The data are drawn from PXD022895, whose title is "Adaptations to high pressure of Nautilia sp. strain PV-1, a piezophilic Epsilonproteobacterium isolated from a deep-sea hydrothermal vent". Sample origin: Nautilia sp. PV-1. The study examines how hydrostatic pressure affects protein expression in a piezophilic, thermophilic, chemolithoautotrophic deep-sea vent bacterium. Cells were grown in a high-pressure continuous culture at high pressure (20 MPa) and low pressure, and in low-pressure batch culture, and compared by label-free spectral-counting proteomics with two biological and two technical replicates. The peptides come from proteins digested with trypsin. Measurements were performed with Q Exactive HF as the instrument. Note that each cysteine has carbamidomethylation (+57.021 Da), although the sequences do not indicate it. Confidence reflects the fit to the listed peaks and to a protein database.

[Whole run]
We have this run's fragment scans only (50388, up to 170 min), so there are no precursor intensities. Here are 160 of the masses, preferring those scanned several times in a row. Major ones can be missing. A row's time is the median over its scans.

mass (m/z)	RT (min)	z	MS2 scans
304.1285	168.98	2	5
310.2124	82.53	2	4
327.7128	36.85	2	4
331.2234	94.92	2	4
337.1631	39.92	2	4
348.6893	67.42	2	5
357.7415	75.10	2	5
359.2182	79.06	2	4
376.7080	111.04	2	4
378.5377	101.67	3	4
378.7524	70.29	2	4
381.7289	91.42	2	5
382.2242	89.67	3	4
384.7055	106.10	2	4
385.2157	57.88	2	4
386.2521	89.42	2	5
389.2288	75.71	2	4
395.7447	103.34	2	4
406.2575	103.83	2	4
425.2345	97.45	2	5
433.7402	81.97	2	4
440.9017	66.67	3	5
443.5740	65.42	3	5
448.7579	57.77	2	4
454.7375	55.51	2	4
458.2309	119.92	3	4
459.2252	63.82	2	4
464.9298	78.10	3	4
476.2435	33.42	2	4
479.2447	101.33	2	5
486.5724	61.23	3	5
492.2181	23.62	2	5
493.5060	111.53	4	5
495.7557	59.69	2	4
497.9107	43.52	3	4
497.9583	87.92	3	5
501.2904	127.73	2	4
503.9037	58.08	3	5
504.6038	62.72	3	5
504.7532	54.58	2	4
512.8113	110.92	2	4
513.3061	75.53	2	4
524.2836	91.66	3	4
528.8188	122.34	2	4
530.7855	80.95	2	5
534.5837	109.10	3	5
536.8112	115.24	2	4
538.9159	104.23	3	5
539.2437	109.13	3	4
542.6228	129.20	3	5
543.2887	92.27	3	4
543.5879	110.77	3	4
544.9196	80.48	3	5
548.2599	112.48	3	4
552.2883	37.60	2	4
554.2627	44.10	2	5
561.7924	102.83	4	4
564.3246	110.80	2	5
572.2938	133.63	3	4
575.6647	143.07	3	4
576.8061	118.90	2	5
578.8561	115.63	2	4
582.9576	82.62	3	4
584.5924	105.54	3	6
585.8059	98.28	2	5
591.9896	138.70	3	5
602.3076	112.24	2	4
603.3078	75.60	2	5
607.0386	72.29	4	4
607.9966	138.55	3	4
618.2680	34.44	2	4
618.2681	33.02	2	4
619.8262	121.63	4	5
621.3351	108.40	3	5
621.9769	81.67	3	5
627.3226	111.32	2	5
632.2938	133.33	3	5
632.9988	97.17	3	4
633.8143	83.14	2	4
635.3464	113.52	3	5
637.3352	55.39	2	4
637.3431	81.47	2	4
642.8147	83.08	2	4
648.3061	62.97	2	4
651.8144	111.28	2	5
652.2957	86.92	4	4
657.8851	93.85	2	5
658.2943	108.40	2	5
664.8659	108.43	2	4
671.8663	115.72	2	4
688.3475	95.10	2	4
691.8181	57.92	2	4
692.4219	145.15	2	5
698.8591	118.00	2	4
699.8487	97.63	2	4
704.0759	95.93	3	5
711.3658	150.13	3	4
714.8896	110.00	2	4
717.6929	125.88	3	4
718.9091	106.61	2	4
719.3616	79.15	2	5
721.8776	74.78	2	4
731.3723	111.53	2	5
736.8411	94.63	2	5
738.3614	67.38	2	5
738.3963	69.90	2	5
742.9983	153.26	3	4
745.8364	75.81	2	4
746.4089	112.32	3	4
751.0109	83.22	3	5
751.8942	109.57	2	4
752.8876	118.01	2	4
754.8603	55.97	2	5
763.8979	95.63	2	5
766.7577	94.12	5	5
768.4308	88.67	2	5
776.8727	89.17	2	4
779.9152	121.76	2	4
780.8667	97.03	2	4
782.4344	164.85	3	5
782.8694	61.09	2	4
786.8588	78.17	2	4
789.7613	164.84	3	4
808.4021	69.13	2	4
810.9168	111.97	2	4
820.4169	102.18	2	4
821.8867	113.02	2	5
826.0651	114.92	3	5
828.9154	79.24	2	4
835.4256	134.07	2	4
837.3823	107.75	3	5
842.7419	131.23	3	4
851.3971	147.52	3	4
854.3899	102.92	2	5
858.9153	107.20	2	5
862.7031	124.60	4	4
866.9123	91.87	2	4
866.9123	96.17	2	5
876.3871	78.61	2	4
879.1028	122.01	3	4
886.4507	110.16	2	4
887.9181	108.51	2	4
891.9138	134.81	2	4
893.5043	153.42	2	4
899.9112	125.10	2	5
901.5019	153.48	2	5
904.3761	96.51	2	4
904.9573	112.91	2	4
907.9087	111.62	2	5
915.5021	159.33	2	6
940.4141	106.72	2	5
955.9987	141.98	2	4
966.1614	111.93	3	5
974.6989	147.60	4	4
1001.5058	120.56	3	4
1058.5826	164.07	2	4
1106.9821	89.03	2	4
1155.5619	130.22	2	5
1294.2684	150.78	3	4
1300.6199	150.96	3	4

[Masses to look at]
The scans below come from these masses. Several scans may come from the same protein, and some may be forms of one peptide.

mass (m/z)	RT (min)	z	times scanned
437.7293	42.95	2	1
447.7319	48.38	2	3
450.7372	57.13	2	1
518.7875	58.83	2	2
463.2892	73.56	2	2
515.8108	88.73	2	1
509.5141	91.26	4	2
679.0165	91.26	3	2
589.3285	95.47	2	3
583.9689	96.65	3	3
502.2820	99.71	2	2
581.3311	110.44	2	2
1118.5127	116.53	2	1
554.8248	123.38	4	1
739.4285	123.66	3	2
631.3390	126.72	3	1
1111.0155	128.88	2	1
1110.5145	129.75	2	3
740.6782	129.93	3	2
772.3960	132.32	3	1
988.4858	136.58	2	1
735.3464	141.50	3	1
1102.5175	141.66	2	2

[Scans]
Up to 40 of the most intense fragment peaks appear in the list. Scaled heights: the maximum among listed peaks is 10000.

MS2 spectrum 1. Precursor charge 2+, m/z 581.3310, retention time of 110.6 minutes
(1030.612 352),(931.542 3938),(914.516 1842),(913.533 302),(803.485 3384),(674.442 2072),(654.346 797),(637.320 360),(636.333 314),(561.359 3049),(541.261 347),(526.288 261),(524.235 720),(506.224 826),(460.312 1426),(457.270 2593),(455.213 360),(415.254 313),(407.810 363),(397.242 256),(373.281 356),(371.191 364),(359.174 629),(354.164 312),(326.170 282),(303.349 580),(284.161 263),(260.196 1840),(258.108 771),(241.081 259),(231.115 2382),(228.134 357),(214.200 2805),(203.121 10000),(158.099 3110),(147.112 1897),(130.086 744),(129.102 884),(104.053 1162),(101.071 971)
Peak assignments: 101.07 imm Q, 104.05 imm M, 129.10 y1-H2O, 130.09 y1-NH3, 147.11 y1, 203.12 a2, 228.13 int VQ, 231.12 b2, 258.11 int QE, 260.20 y2, 359.17 b3, 371.19 int QEI, 373.28 y3, 415.25 int ITSI, 457.27 y8-H2O^2+, 460.31 y4, 561.36 y5, 674.44 y6, 803.49 y7, 913.53 y8-H2O, 914.52 y8-NH3, 931.54 y8, 1030.61 y9
Best match: MVQEITSIIK (firm)

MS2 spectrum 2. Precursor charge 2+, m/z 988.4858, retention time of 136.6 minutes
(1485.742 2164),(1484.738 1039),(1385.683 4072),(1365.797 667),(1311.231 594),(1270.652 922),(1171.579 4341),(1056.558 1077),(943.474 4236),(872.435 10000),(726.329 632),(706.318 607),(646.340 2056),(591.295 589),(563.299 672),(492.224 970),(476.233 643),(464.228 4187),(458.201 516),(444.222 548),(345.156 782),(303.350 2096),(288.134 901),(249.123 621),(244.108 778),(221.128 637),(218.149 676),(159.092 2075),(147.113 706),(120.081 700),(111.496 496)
Peak assignments: 120.08 imm F, 147.11 y1, 159.09 imm W, 218.15 y2, 221.13 a2, 244.11 int GW, 249.12 b2, 288.13 b3-H2O, 345.16 int TGW, 444.22 int TGWV, 458.20 int GWVD, 464.23 a4, 476.23 y4, 492.22 b4, 563.30 a5, 591.30 b5, 646.34 y6, 706.32 b6, 872.44 y8, 943.47 y9, 1056.56 y10, 1171.58 y11, 1270.65 y12, 1385.68 y13, 1484.74 y14
Best match: FTGWVDVDLAPEGIEEAK (firm)

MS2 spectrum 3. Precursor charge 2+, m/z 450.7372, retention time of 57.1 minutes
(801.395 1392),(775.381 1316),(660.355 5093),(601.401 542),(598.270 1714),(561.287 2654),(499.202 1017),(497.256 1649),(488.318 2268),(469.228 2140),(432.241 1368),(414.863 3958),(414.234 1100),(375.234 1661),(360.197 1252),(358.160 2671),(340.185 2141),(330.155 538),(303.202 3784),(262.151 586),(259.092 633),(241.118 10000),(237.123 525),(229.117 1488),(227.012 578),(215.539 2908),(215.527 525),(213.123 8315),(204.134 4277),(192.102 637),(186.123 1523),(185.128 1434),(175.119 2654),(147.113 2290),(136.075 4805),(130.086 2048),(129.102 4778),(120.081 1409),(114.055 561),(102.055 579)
Peak assignments: 102.06 imm E, 129.10 y1-H2O, 130.09 y1-NH3, 147.11 y1, 186.12 y2-H2O, 204.13 y2, 213.12 a2, 229.12 int VE, 241.12 b2, 259.09 int EE, 303.20 y3, 340.19 b3, 358.16 int VEE, 414.23 y4-H2O, 432.24 y4, 469.23 b4, 561.29 y5, 598.27 b5, 660.36 y6, 775.38 y7
Best match: [Delta:H(2)C(2)]-VDVEEVGK (good)

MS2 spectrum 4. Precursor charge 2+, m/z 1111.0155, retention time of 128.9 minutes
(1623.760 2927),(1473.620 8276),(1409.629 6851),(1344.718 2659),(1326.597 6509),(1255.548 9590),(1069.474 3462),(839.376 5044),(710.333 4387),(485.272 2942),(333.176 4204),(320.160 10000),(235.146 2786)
Peak assignments: 235.15 a2, 320.16 b3, 333.18 y3, 710.33 y6, 839.38 y7, 1255.55 y11, 1409.63 y13-CH4SO, 1473.62 y13
Best match: VYGLTNVM[Oxidation]AGEMVEFETGEK as its M+1 isotope (good)

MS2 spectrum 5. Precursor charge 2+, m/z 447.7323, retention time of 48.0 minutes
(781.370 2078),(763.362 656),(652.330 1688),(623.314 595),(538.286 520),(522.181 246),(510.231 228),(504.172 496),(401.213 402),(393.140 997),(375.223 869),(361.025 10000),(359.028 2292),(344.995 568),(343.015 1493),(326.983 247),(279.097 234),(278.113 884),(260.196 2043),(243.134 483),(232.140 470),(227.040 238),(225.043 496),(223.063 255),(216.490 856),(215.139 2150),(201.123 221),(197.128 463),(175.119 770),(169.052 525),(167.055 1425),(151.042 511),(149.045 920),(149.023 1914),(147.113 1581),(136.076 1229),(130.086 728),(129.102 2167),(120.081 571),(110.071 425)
Peak assignments: 129.10 y1-H2O, 130.09 y1-NH3, 136.08 imm Y, 147.11 y1, 215.14 a2, 243.13 b2, 260.20 y2, 375.22 y3, 393.14 int NYD, 522.18 int ENYD, 538.29 y4, 652.33 y5, 763.36 y6-H2O, 781.37 y6
Best match: IENYDLK (firm)

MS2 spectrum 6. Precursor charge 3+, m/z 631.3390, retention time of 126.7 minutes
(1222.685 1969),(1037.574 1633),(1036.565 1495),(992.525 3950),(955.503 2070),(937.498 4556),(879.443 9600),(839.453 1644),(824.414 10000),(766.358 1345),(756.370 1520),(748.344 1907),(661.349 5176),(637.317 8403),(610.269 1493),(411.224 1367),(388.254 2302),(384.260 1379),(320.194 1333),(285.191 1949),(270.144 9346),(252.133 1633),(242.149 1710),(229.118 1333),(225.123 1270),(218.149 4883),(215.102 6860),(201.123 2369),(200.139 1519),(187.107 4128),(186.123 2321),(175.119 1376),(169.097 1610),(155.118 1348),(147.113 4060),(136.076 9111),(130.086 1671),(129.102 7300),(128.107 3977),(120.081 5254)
Peak assignments: 129.10 y1-H2O, 130.09 y1-NH3, 136.08 imm Y, 147.11 y1, 186.12 int GK, 187.11 a2, 200.14 y2-H2O, 201.12 y2-NH3, 215.10 b2, 218.15 y2, 229.12 int VE, 242.15 int GIA, 285.19 int VGK, 384.26 int VGKV, 388.25 y4, 661.35 y7, 824.41 y8, 839.45 y16^2+, 937.50 y9, 955.50 b9, 1036.57 y10, 1037.57 y10 isotope
Best match: VDVEEVGKVIYSADGIAK (good)

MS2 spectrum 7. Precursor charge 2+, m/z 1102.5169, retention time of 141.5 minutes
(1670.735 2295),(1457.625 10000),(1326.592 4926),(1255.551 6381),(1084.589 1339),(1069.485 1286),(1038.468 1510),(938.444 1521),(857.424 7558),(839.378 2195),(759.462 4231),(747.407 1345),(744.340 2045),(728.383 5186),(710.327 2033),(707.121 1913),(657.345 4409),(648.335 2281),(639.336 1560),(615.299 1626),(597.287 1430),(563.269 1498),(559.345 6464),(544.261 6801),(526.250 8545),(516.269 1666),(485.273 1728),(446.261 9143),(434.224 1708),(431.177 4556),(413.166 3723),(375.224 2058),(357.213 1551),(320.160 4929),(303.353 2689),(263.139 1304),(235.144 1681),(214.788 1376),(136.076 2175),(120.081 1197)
Peak assignments: 120.08 imm F, 136.08 imm Y, 235.14 a2, 263.14 b2, 320.16 b3, 434.22 y4, 563.27 y5, 648.34 b6, 710.33 y6, 747.41 b7, 839.38 y7, 938.44 y8, 1069.49 y9, 1255.55 y11, 1326.59 y12, 1457.63 y13, 1670.74 y15
Best match: VYGLTNVMAGEMVEFETGEK (firm)

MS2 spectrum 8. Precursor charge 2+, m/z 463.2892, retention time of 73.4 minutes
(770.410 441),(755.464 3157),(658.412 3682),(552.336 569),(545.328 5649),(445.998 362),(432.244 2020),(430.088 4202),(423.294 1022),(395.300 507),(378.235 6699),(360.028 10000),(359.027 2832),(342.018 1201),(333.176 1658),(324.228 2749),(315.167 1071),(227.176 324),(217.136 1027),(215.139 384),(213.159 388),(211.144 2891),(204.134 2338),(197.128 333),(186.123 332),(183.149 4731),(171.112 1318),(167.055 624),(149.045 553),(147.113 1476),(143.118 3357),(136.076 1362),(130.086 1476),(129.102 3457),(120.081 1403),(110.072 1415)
Peak assignments: 129.10 y1-H2O, 130.09 y1-NH3, 143.12 a2, 147.11 y1, 171.11 b2, 183.15 int PL-CO, 186.12 y2-H2O, 204.13 y2, 211.14 int PL, 213.16 int LV, 227.18 int LL, 315.17 y3-H2O, 324.23 int PLL, 333.18 y3, 378.24 y7^2+, 423.29 int PLLV, 432.24 y4, 545.33 y5, 552.34 int PLLVE, 658.41 y6, 755.46 y7
Best match: VAPLLVEGK (firm)

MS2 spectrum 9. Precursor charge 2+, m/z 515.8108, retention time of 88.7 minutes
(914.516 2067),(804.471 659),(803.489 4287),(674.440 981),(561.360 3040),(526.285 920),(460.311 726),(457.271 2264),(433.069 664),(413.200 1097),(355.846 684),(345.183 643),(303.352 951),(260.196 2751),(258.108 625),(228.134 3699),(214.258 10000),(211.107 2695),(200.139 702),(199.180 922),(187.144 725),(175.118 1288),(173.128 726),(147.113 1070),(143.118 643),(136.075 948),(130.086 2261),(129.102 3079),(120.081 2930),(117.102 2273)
Compared with scan 1, this peptide measures about 131.04 Da lighter. The peaks in common include scan 1's y1, y2, y4, y5, y6 and y7. Shifted by that mass: that scan's b3 to 228.13 (b2 here).
Peak assignments: 129.10 y1-H2O, 130.09 y1-NH3, 147.11 y1, 200.14 a2, 211.11 b2-NH3, 228.13 b2, 258.11 int QE, 260.20 y2, 457.27 y8-H2O^2+, 460.31 y4, 561.36 y5, 674.44 y6, 803.49 y7, 914.52 y8-NH3
Best match: VQEITSIIK (firm)

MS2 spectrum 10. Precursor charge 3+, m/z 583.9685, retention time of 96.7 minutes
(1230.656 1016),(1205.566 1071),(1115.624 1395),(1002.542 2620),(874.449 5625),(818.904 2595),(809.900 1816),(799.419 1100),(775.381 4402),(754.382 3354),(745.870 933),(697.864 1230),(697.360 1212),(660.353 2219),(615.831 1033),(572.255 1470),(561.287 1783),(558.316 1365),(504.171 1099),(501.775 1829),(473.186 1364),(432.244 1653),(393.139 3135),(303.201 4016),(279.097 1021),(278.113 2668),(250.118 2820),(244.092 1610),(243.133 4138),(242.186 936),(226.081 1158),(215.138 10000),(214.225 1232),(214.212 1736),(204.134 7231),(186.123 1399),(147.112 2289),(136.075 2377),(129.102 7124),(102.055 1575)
Against scan 5, the neutral mass is about 855.43 Da heavier. The peaks in common include scan 5's b2 and y1. Shifted by that mass: scan 5's y2 to 1115.62 (y10 here), y3 to 1230.66 (y11 here).
Peak assignments: 102.06 imm E, 129.10 y1-H2O, 136.08 imm Y, 147.11 y1, 186.12 y2-H2O, 204.13 y2, 215.14 a2, 226.08 int EN-H2O, 242.19 int LK, 243.13 b2, 244.09 int EN, 250.12 int NY-CO, 278.11 int NY, 279.10 int YD, 303.20 y3, 393.14 int NYD, 432.24 y4, 473.19 int DVEE, 501.78 y9^2+, 558.32 y10^2+, 561.29 y5, 615.83 y11^2+, 660.35 y6, 697.36 y12^2+, 697.86 y12^2+ isotope, 745.87 y13-NH3^2+, 754.38 y13^2+, 775.38 y7, 809.90 y14-H2O^2+, 818.90 y14^2+, 874.45 y8, 1002.54 y9, 1115.62 y10, 1230.66 y11
Best match: IENYDLKVDVEEVGK (firm)

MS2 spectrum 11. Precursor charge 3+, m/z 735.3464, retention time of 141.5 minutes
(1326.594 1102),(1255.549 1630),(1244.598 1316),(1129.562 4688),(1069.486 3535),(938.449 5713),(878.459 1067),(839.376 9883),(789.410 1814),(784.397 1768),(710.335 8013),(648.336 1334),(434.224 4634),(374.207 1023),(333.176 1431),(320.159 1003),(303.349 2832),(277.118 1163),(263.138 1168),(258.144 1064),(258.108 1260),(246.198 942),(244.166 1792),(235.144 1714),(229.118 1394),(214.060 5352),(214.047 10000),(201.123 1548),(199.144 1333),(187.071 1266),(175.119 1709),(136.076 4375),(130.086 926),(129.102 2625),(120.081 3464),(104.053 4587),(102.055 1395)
Same neutral mass as scan 7, in a different charge state and at about the same time. Shared peaks include that scan's b6, y4, y6, y7, y8, y9, y11 and y12.
Peak assignments: 102.06 imm E, 104.05 imm M, 120.08 imm F, 129.10 y1-H2O, 130.09 y1-NH3, 136.08 imm Y, 187.07 int GE, 201.12 int VE-CO, 229.12 int VE, 235.14 a2, 258.11 int AGE, 258.14 y2-H2O, 263.14 b2, 277.12 int EF, 320.16 b3, 333.18 y3, 434.22 y4, 648.34 b6, 710.34 y6, 839.38 y7, 938.45 y8, 1069.49 y9, 1255.55 y11, 1326.59 y12
Best match: VYGLTNVMAGEMVEFETGEK (firm)

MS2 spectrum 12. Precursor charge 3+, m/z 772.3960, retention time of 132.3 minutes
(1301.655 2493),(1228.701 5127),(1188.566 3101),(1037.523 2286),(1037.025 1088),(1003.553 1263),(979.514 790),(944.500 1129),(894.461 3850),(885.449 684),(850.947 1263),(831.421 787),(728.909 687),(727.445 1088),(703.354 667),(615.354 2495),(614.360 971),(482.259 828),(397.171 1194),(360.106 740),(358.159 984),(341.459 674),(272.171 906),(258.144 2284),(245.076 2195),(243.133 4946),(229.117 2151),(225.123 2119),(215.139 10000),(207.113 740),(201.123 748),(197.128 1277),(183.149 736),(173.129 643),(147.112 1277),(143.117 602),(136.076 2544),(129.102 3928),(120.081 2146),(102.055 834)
Peak assignments: 102.06 a1, 120.08 imm F, 173.13 int IS-CO, 201.12 int IS, 215.14 a2, 225.12 b2-H2O, 229.12 int LD, 243.13 b2, 245.08 int DE, 258.14 int GIS, 272.17 y2, 358.16 b3, 360.11 int DED, 397.17 b4-H2O, 614.36 y6, 727.45 y7, 728.91 y13^2+, 850.95 y15^2+, 885.45 y16-H2O^2+, 894.46 y16^2+, 979.51 y18^2+, 1003.55 y9, 1037.03 y19^2+, 1037.52 y19^2+ isotope, 1228.70 y11
Best match: ELDGISDEDIPKFEIATGIPR (firm)

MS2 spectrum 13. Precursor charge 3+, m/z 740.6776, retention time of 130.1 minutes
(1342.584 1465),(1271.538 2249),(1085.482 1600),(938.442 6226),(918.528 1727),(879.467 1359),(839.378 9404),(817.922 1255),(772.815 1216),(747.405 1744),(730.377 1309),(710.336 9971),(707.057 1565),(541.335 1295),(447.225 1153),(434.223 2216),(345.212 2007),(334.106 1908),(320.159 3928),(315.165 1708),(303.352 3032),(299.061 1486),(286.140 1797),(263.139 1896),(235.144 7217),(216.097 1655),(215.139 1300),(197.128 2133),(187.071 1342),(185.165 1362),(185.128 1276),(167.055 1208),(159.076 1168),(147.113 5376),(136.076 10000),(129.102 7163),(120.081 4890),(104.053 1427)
Compared with scan 7, the neutral mass is about 15.99 Da heavier. Recurring here: that scan's b2, b3, b7, y4, y6, y7 and y8. Moved by the same mass: that scan's y9 to 1085.48, y11 to 1271.54, y12 to 1342.58.
Peak assignments: 104.05 imm M, 120.08 imm F, 129.10 y1-H2O, 136.08 imm Y, 147.11 y1, 159.08 int TG, 187.07 int GE, 197.13 int LT-H2O, 215.14 int LT, 216.10 int TN, 235.14 a2, 263.14 b2, 315.17 y3-H2O, 320.16 b3, 334.11 int GEM[Oxidation], 434.22 y4, 710.34 y6, 730.38 b7-NH3, 747.41 b7, 839.38 y7, 938.44 y8, 1085.48 y9, 1271.54 y11, 1342.58 y12
Best match: VYGLTNVMAGEM[Oxidation]VEFETGEK (firm)

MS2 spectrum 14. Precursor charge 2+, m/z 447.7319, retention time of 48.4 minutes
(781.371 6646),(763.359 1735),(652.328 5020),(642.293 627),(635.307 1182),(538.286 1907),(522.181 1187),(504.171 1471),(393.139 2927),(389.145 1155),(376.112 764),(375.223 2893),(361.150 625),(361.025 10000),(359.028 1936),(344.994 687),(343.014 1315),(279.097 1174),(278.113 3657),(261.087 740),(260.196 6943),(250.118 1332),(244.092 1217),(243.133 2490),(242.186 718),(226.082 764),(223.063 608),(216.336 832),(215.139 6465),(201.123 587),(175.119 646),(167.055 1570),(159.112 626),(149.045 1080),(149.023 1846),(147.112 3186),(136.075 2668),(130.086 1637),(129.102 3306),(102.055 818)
The same precursor as scan 5 and at about the same time. The peaks in common include that scan's b2, y1, y2, y3, y4, y5 and y6.
Peak assignments: 102.06 imm E, 129.10 y1-H2O, 130.09 y1-NH3, 136.08 imm Y, 147.11 y1, 215.14 a2, 226.08 int EN-H2O, 242.19 y2-H2O, 243.13 b2, 244.09 int EN, 250.12 int NY-CO, 260.20 y2, 278.11 int NY, 279.10 int YD, 375.22 y3, 393.14 int NYD, 522.18 int ENYD, 538.29 y4, 635.31 y5-NH3, 652.33 y5, 763.36 y6-H2O, 781.37 y6
Best match: IENYDLK (firm)

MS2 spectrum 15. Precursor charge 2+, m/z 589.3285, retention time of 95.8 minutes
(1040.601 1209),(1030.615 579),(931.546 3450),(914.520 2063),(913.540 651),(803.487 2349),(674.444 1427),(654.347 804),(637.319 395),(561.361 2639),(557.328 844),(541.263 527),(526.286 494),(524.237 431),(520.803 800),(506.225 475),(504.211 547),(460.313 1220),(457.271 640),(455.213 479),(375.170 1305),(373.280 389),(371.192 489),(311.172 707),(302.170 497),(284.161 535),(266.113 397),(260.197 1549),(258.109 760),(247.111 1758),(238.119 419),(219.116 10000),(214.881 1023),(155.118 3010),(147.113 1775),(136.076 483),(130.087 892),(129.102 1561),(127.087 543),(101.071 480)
Relative to scan 1, the neutral mass is about 15.99 Da heavier. Recurring here: scan 1's y2, y3, y4, y5, y6, y7, y8 and y9. Moved by the same mass: that scan's b2 to 247.11, b3 to 375.17.
Peak assignments: 101.07 imm Q, 129.10 y1-H2O, 130.09 y1-NH3, 147.11 y1, 219.12 a2, 247.11 b2, 258.11 int QE, 260.20 y2, 284.16 int ITS-H2O, 302.17 int ITS, 311.17 b3-CH4SO, 371.19 int QEI, 373.28 y3, 375.17 b3, 457.27 y8-H2O^2+, 460.31 y4, 504.21 b4, 557.33 prec-CH4SO^2+, 561.36 y5, 654.35 b6-CH4SO, 674.44 y6, 803.49 y7, 913.54 y8-H2O, 914.52 y8-NH3, 931.55 y8, 1030.62 y9
Best match: M[Oxidation]VQEITSIIK (firm)

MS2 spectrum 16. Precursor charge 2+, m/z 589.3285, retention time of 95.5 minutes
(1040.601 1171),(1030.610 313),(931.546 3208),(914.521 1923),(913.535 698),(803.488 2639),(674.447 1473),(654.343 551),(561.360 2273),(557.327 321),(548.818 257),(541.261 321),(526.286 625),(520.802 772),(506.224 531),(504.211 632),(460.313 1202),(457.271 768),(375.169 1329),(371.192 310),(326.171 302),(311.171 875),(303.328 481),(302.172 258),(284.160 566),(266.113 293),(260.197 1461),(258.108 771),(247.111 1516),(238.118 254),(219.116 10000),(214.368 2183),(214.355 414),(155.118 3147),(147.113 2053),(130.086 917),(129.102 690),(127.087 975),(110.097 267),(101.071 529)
Same precursor as scan 15 and at about the same time. Recurring here: scan 15's y1, y2, y4, y5, y6, y7, y8 and y9.
Peak assignments: 101.07 imm Q, 129.10 y1-H2O, 130.09 y1-NH3, 147.11 y1, 219.12 a2, 247.11 b2, 258.11 int QE, 260.20 y2, 284.16 int ITS-H2O, 302.17 int ITS, 311.17 b3-CH4SO, 371.19 int QEI, 375.17 b3, 457.27 y8-H2O^2+, 460.31 y4, 504.21 b4, 557.33 prec-CH4SO^2+, 561.36 y5, 654.34 b6-CH4SO, 674.45 y6, 803.49 y7, 913.54 y8-H2O, 914.52 y8-NH3, 931.55 y8, 1030.61 y9
Best match: M[Oxidation]VQEITSIIK (firm)

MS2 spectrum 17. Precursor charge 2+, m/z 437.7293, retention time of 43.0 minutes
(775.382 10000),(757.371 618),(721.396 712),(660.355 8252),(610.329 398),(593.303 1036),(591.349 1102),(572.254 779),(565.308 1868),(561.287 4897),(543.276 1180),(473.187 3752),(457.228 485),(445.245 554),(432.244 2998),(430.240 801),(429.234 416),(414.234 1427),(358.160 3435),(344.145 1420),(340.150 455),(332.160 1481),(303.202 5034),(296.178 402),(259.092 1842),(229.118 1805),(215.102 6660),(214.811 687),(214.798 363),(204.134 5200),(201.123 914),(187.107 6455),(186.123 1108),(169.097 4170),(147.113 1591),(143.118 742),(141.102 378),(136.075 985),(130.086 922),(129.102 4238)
Relative to scan 3, this peptide measures about 26.02 Da lighter. Recurring here: that scan's y1, y2, y3, y4, y5, y6 and y7. Moved by the same mass: scan 3's b2 to 215.10, b5 to 572.25.
Peak assignments: 129.10 y1-H2O, 130.09 y1-NH3, 147.11 y1, 186.12 y2-H2O, 187.11 a2, 201.12 int VE-CO, 204.13 y2, 215.10 b2, 229.12 int VE, 259.09 int EE, 303.20 y3, 340.15 int VEE-H2O, 344.15 int DVE, 358.16 int VEE, 414.23 y4-H2O, 432.24 y4, 457.23 int VEEV, 473.19 int DVEE, 543.28 y5-H2O, 561.29 y5, 572.25 b5, 660.36 y6, 757.37 y7-H2O, 775.38 y7
Best match: VDVEEVGK (firm)

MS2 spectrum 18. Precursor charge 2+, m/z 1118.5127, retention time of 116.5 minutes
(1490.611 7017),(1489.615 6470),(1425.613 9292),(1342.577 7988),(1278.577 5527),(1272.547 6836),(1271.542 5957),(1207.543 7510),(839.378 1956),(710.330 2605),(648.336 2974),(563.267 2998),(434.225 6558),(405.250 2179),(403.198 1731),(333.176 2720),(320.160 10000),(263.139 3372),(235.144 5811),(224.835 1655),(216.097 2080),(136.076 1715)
Against scan 13, the neutral mass is about 16.00 Da heavier. Recurring here: that scan's b2, b3, y4, y6, y7, y11 and y12.
Peak assignments: 136.08 imm Y, 216.10 int TN, 235.14 a2, 263.14 b2, 320.16 b3, 333.18 y3, 434.23 y4, 563.27 y5, 648.34 b6, 710.33 y6, 839.38 y7, 1207.54 y11-CH4SO, 1271.54 y11, 1272.55 y11 isotope, 1278.58 y12-CH4SO, 1342.58 y12, 1425.61 y13-CH4SO, 1489.62 y13, 1490.61 y13 isotope
Best match: VYGLTNVM[Oxidation]AGEM[Oxidation]VEFETGEK (firm)

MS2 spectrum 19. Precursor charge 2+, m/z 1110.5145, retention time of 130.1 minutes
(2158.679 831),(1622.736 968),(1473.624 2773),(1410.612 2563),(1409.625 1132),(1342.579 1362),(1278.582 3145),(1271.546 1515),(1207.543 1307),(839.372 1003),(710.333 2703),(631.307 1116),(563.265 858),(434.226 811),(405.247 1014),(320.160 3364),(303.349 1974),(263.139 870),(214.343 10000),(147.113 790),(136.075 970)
The same neutral mass as scan 13, at another charge and at about the same time. Shared peaks include scan 13's b2, b3, y1, y4, y6, y7, y11 and y12.
Peak assignments: 136.08 imm Y, 147.11 y1, 263.14 b2, 320.16 b3, 434.23 y4, 563.27 y5, 631.31 b6-NH3, 710.33 y6, 839.37 y7, 1207.54 y11-CH4SO, 1271.55 y11, 1278.58 y12-CH4SO, 1342.58 y12, 1409.63 y13-CH4SO, 1473.62 y13, 1622.74 y15-CH4SO
Best match: VYGLTNVMAGEM[Oxidation]VEFETGEK (firm)

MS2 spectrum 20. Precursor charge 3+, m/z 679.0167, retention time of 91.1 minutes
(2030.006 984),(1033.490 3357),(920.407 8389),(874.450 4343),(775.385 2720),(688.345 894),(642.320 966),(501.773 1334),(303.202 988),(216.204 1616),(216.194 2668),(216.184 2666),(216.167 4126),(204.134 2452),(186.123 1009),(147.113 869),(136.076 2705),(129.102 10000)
Relative to scan 10, the neutral mass is about 285.14 Da heavier. The peaks in common include that scan's y1, y2, y3, y7, y8 and y9^2+.
Peak assignments: 129.10 y1-H2O, 136.08 imm Y, 147.11 y1, 186.12 y2-H2O, 204.13 y2, 303.20 y3, 501.77 y9^2+, 642.32 b5, 688.35 b11^2+, 775.39 y7, 874.45 y8, 920.41 b7, 1033.49 b8
Best match: ERIENYDLKVDVEEVGK (firm)

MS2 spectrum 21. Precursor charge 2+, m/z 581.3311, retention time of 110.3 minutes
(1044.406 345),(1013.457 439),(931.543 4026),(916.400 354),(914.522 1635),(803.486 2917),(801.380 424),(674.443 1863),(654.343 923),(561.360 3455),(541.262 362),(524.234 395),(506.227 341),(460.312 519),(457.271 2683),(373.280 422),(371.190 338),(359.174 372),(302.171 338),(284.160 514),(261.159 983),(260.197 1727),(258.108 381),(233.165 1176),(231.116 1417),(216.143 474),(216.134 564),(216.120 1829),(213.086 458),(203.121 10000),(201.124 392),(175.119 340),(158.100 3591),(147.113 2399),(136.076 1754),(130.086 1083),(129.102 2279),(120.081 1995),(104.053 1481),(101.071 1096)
Same precursor as scan 1 and at about the same time. Shared peaks include that scan's y1, y2, y3, y4, y5, y6, y7 and y8.
Peak assignments: 101.07 imm Q, 104.05 imm M, 129.10 y1-H2O, 130.09 y1-NH3, 147.11 y1, 201.12 int SI, 203.12 a2, 231.12 b2, 258.11 int QE, 260.20 y2, 284.16 int ITS-H2O, 302.17 int ITS, 359.17 b3, 371.19 int QEI, 373.28 y3, 457.27 y8-H2O^2+, 460.31 y4, 561.36 y5, 674.44 y6, 803.49 y7, 914.52 y8-NH3, 931.54 y8
Best match: MVQEITSIIK (firm)

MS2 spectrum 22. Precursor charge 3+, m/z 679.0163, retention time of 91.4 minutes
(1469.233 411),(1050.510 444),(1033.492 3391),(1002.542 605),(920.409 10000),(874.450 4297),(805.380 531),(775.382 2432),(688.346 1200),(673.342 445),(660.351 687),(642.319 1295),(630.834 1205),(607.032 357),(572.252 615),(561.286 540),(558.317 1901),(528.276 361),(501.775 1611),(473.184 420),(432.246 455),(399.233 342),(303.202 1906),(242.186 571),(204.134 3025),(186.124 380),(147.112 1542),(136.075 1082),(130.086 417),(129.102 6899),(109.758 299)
Same precursor as scan 20 and at about the same time. Shared peaks include that scan's b8, b11^2+, y1, y2, y3, y7, y8 and y9^2+.
Peak assignments: 129.10 y1-H2O, 130.09 y1-NH3, 136.08 imm Y, 147.11 y1, 186.12 y2-H2O, 204.13 y2, 242.19 int LK, 303.20 y3, 399.23 b3, 432.25 y4, 473.18 int DVEE, 501.78 y9^2+, 528.28 b4, 558.32 y10^2+, 561.29 y5, 630.83 b10^2+, 642.32 b5, 660.35 y6, 673.34 prec-NH3^3+, 688.35 b11^2+, 775.38 y7, 805.38 b6, 874.45 y8, 920.41 b7, 1002.54 y9, 1033.49 b8
Best match: ERIENYDLKVDVEEVGK (firm)

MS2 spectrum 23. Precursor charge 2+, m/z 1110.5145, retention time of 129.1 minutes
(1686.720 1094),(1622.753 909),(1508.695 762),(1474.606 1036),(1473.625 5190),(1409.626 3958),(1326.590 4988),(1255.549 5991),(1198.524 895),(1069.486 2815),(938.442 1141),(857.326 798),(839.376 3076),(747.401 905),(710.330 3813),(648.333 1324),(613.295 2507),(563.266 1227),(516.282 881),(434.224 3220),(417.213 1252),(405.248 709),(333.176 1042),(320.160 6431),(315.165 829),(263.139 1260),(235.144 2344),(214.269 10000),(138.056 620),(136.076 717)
The same precursor as scan 19. A modification may sit on another residue here, which would move the fragments between the two sites. Recurring here: scan 19's b2, b3, y4, y5, y6, y7 and y13.
Peak assignments: 136.08 imm Y, 235.14 a2, 263.14 b2, 315.17 y3-H2O, 320.16 b3, 333.18 y3, 434.22 y4, 516.28 b5-H2O, 563.27 y5, 648.33 b6, 710.33 y6, 747.40 b7, 839.38 y7, 938.44 y8, 1069.49 y9, 1198.52 y10, 1255.55 y11, 1326.59 y12, 1409.63 y13-CH4SO, 1473.63 y13, 1508.70 y14-CH4SO, 1686.72 y15
Best match: VYGLTNVM[Oxidation]AGEMVEFETGEK (firm)

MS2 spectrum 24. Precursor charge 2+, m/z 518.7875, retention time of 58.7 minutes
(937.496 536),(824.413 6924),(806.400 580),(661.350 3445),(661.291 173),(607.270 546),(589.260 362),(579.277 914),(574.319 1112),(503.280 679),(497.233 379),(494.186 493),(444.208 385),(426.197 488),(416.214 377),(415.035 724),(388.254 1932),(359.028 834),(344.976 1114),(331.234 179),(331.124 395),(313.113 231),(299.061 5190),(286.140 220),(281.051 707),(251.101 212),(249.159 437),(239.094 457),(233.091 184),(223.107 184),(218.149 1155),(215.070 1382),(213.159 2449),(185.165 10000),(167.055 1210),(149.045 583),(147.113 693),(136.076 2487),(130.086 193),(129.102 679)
Against scan 6, this peptide measures about 855.43 Da lighter. The peaks in common include scan 6's y1, y2, y4, y7, y8 and y9.
Peak assignments: 129.10 y1-H2O, 130.09 y1-NH3, 136.08 imm Y, 147.11 y1, 185.17 a2, 213.16 b2, 218.15 y2, 223.11 int YS-CO, 233.09 int YS-H2O, 251.10 int YS, 286.14 int DGI, 331.12 int SADG, 331.23 y3, 388.25 y4, 503.28 y5, 574.32 y6, 661.35 y7, 806.40 y8-H2O, 824.41 y8, 937.50 y9
Best match: VIYSADGIAK (firm)

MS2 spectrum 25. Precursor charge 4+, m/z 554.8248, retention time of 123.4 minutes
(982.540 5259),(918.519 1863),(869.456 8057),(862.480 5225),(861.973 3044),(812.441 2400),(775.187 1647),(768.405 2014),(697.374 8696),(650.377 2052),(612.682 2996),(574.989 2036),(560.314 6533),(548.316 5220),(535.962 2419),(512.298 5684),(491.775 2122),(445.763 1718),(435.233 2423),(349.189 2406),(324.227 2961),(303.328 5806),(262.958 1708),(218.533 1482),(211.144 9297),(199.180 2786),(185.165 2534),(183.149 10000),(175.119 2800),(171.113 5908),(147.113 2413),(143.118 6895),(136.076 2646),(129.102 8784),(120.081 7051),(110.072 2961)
Peak assignments: 110.07 imm H, 143.12 a2, 171.11 b2, 175.12 y1, 183.15 int PL-CO, 211.14 int PL, 324.23 int PLL, 349.19 y6^2+, 435.23 y8^2+, 491.78 y9^2+, 512.30 y19^4+, 548.32 y10^2+, 560.31 y5, 574.99 y16^3+, 612.68 y17^3+, 650.38 y18^3+, 697.37 y6, 768.41 y7, 812.44 y15^2+, 861.97 y16^2+, 862.48 y16^2+ isotope, 869.46 y8, 918.52 y17^2+, 982.54 y9
Best match: VAPLLVEGKDVLITAHGNTIR (firm)

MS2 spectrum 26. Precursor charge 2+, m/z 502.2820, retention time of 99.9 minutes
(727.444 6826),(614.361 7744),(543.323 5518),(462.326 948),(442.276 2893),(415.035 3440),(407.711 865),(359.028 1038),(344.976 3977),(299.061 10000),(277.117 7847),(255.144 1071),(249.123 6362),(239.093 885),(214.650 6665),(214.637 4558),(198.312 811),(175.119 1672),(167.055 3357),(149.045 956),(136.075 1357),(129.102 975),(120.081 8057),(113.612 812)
Peak assignments: 120.08 imm F, 175.12 y1, 249.12 a2, 255.14 y2-NH3, 277.12 b2, 442.28 y4, 543.32 y5, 614.36 y6, 727.44 y7
Best match: FEIATGIPR (firm)

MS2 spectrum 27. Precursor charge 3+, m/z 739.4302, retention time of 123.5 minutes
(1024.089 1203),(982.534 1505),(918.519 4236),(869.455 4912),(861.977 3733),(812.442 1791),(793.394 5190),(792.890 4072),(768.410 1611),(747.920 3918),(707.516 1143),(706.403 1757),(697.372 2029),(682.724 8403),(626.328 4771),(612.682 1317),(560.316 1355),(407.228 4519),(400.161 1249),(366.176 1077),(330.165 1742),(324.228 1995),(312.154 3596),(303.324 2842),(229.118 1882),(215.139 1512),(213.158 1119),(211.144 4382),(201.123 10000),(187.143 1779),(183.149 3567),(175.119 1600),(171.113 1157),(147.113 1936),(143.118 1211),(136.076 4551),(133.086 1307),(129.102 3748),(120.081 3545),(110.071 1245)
The same neutral mass as scan 25, in a different charge state and at about the same time. Recurring here: that scan's y5, y6, y7, y8, y9, y15^2+, y16^2+ and y17^2+.
Peak assignments: 110.07 imm H, 143.12 a2, 171.11 b2, 175.12 y1, 324.23 int PLL, 560.32 y5, 682.72 y19^3+, 697.37 y6, 706.40 y20^3+, 747.92 y14^2+, 768.41 y7, 812.44 y15^2+, 861.98 y16^2+, 869.46 y8, 918.52 y17^2+, 982.53 y9
Best match: VAPLLVEGKDVLITAHGNTIR (firm)

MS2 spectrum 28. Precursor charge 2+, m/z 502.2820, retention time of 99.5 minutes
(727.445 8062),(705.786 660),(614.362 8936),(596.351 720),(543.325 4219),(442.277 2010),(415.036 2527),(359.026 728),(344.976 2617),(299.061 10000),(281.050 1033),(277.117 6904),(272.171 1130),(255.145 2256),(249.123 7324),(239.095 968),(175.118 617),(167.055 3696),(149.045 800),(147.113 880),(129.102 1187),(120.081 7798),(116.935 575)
The same precursor as scan 26 and at about the same time. The peaks in common include that scan's b2, y1, y4, y5, y6 and y7.
Peak assignments: 120.08 imm F, 175.12 y1, 249.12 a2, 255.15 y2-NH3, 272.17 y2, 277.12 b2, 442.28 y4, 543.33 y5, 596.35 y6-H2O, 614.36 y6, 727.45 y7
Best match: FEIATGIPR (firm)

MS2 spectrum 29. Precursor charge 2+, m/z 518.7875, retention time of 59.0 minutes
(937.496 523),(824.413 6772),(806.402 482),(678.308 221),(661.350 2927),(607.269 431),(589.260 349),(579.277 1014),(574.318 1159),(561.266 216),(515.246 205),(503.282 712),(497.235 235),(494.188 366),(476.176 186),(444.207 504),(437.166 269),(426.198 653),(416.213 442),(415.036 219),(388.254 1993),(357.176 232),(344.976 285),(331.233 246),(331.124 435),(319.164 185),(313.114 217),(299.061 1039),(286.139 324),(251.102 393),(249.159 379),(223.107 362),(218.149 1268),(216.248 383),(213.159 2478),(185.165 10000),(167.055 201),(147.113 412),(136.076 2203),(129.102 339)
Same precursor as scan 24 and at about the same time. Recurring here: that scan's y2, y3, y4, y5, y6, y7, y8 and y9.
Peak assignments: 129.10 y1-H2O, 136.08 imm Y, 147.11 y1, 185.17 a2, 213.16 b2, 218.15 y2, 223.11 int YS-CO, 251.10 int YS, 286.14 int DGI, 331.12 int SADG, 331.23 y3, 357.18 int ADGI, 388.25 y4, 437.17 int YSAD, 503.28 y5, 574.32 y6, 661.35 y7, 806.40 y8-H2O, 824.41 y8, 937.50 y9
Best match: VIYSADGIAK (firm)

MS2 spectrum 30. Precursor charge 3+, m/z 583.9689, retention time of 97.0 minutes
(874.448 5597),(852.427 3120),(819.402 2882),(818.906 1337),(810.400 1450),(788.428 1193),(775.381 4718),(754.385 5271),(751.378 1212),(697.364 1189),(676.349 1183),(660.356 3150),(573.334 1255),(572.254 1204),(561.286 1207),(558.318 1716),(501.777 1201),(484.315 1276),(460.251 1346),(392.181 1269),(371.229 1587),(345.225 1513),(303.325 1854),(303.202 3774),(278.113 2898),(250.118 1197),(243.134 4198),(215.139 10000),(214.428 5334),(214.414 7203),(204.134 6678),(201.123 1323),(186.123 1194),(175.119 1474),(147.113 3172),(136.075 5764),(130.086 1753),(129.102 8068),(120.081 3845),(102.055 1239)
The same precursor as scan 10 and at about the same time. The peaks in common include scan 10's y6, y7, y8, y9^2+, y10^2+, y12^2+, y13^2+ and y14^2+.
Peak assignments: 102.06 imm E, 129.10 y1-H2O, 130.09 y1-NH3, 136.08 imm Y, 147.11 y1, 186.12 y2-H2O, 204.13 y2, 215.14 a2, 243.13 b2, 250.12 int NY-CO, 278.11 int NY, 303.20 y3, 392.18 int YDL, 501.78 y9^2+, 558.32 y10^2+, 561.29 y5, 660.36 y6, 697.36 y12^2+, 754.39 y13^2+, 775.38 y7, 810.40 y14-NH3^2+, 818.91 y14^2+, 874.45 y8
Best match: IENYDLKVDVEEVGK (firm)

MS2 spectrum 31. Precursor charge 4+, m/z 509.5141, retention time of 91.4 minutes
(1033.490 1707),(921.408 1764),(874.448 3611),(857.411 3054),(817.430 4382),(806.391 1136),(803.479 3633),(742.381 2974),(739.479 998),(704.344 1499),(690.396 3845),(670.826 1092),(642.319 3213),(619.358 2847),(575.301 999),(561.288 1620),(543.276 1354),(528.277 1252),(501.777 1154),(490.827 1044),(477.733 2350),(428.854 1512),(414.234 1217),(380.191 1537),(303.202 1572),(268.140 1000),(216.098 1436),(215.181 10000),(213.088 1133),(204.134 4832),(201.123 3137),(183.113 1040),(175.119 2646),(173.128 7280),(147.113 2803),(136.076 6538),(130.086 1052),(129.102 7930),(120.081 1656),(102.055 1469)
Same neutral mass as scan 22, at another charge and at about the same time. Recurring here: scan 22's b5, b8, y1, y2, y3, y5, y8 and y9^2+.
Peak assignments: 102.06 a1, 129.10 y1-H2O, 130.09 y1-NH3, 136.08 imm Y, 147.11 y1, 204.13 y2, 268.14 b2-H2O, 303.20 y3, 414.23 y4-H2O, 501.78 y9^2+, 528.28 b4, 543.28 y5-H2O, 561.29 y5, 642.32 b5, 874.45 y8, 1033.49 b8
Best match: ERIENYDLKVDVEEVGK (firm)

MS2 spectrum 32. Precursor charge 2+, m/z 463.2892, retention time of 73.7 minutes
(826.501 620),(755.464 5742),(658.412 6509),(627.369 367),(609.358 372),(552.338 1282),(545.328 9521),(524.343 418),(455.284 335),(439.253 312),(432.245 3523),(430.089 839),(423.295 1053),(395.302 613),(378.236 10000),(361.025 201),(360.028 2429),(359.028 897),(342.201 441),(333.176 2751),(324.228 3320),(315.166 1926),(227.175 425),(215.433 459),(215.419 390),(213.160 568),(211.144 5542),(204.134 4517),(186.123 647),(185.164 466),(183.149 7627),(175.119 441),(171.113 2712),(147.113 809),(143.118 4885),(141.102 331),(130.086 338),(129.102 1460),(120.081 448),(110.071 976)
Same precursor as scan 8 and at about the same time. Recurring here: scan 8's y1, y2, y3, y4, y5, y6, y7 and y7^2+.
Peak assignments: 129.10 y1-H2O, 130.09 y1-NH3, 143.12 a2, 147.11 y1, 171.11 b2, 183.15 int PL-CO, 185.16 int LV-CO, 186.12 y2-H2O, 204.13 y2, 211.14 int PL, 213.16 int LV, 227.18 int LL, 315.17 y3-H2O, 324.23 int PLL, 333.18 y3, 342.20 int LVE, 378.24 y7^2+, 423.30 int PLLV, 432.25 y4, 455.28 int LLVE, 545.33 y5, 552.34 int PLLVE, 609.36 int PLLVEG, 658.41 y6, 755.46 y7, 826.50 y8
Best match: VAPLLVEGK (firm)

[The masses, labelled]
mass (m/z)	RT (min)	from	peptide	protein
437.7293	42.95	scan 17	VDVEEVGK	atpA
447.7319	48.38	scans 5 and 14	IENYDLK	atpA
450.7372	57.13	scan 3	[Delta:H(2)C(2)]-VDVEEVGK	atpA
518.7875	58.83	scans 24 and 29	VIYSADGIAK	atpA
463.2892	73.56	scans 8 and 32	VAPLLVEGK	gpmA
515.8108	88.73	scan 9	VQEITSIIK	atpA
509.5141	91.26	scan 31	ERIENYDLKVDVEEVGK	atpA
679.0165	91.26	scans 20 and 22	ERIENYDLKVDVEEVGK	atpA
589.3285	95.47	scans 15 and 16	M[Oxidation]VQEITSIIK	atpA
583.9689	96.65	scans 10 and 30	IENYDLKVDVEEVGK	atpA
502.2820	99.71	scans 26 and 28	FEIATGIPR	gpmA
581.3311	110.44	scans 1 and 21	MVQEITSIIK	atpA
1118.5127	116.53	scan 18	VYGLTNVM[Oxidation]AGEM[Oxidation]VEFETGEK	atpA
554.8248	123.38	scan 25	VAPLLVEGKDVLITAHGNTIR	gpmA
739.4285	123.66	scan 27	VAPLLVEGKDVLITAHGNTIR	gpmA
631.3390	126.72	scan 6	VDVEEVGKVIYSADGIAK	atpA
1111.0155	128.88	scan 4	VYGLTNVM[Oxidation]AGEMVEFETGEK as its M+1 isotope	atpA
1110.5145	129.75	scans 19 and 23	VYGLTNVM[Oxidation]AGEMVEFETGEK	atpA
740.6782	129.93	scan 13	VYGLTNVMAGEM[Oxidation]VEFETGEK	atpA
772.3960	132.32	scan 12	ELDGISDEDIPKFEIATGIPR	gpmA
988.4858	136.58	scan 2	FTGWVDVDLAPEGIEEAK	gpmA
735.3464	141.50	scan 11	VYGLTNVMAGEMVEFETGEK	atpA
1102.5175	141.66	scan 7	VYGLTNVMAGEMVEFETGEK	atpA

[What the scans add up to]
- Scans 1, 3, 4, 5, 6, 7, 9, 10, 11, 13, 14, 15, 16, 17, 18, 19, 20, 21, 22, 23, 24, 29, 30 and 31: 9 peptides of ATP synthase subunit alpha (atpA, B9L7Y5, Nautilia profundicola). These scans cover residues 1-57 of its 499 residues.
- Scans 2, 8, 12, 25, 26, 27, 28 and 32: 5 peptides of 2,3-bisphosphoglycerate-dependent phosphoglycerate mutase (gpmA, B9L9H5, Nautilia profundicola). These scans cover residues 20-37, 167-187 and 192-212 of its 229 residues.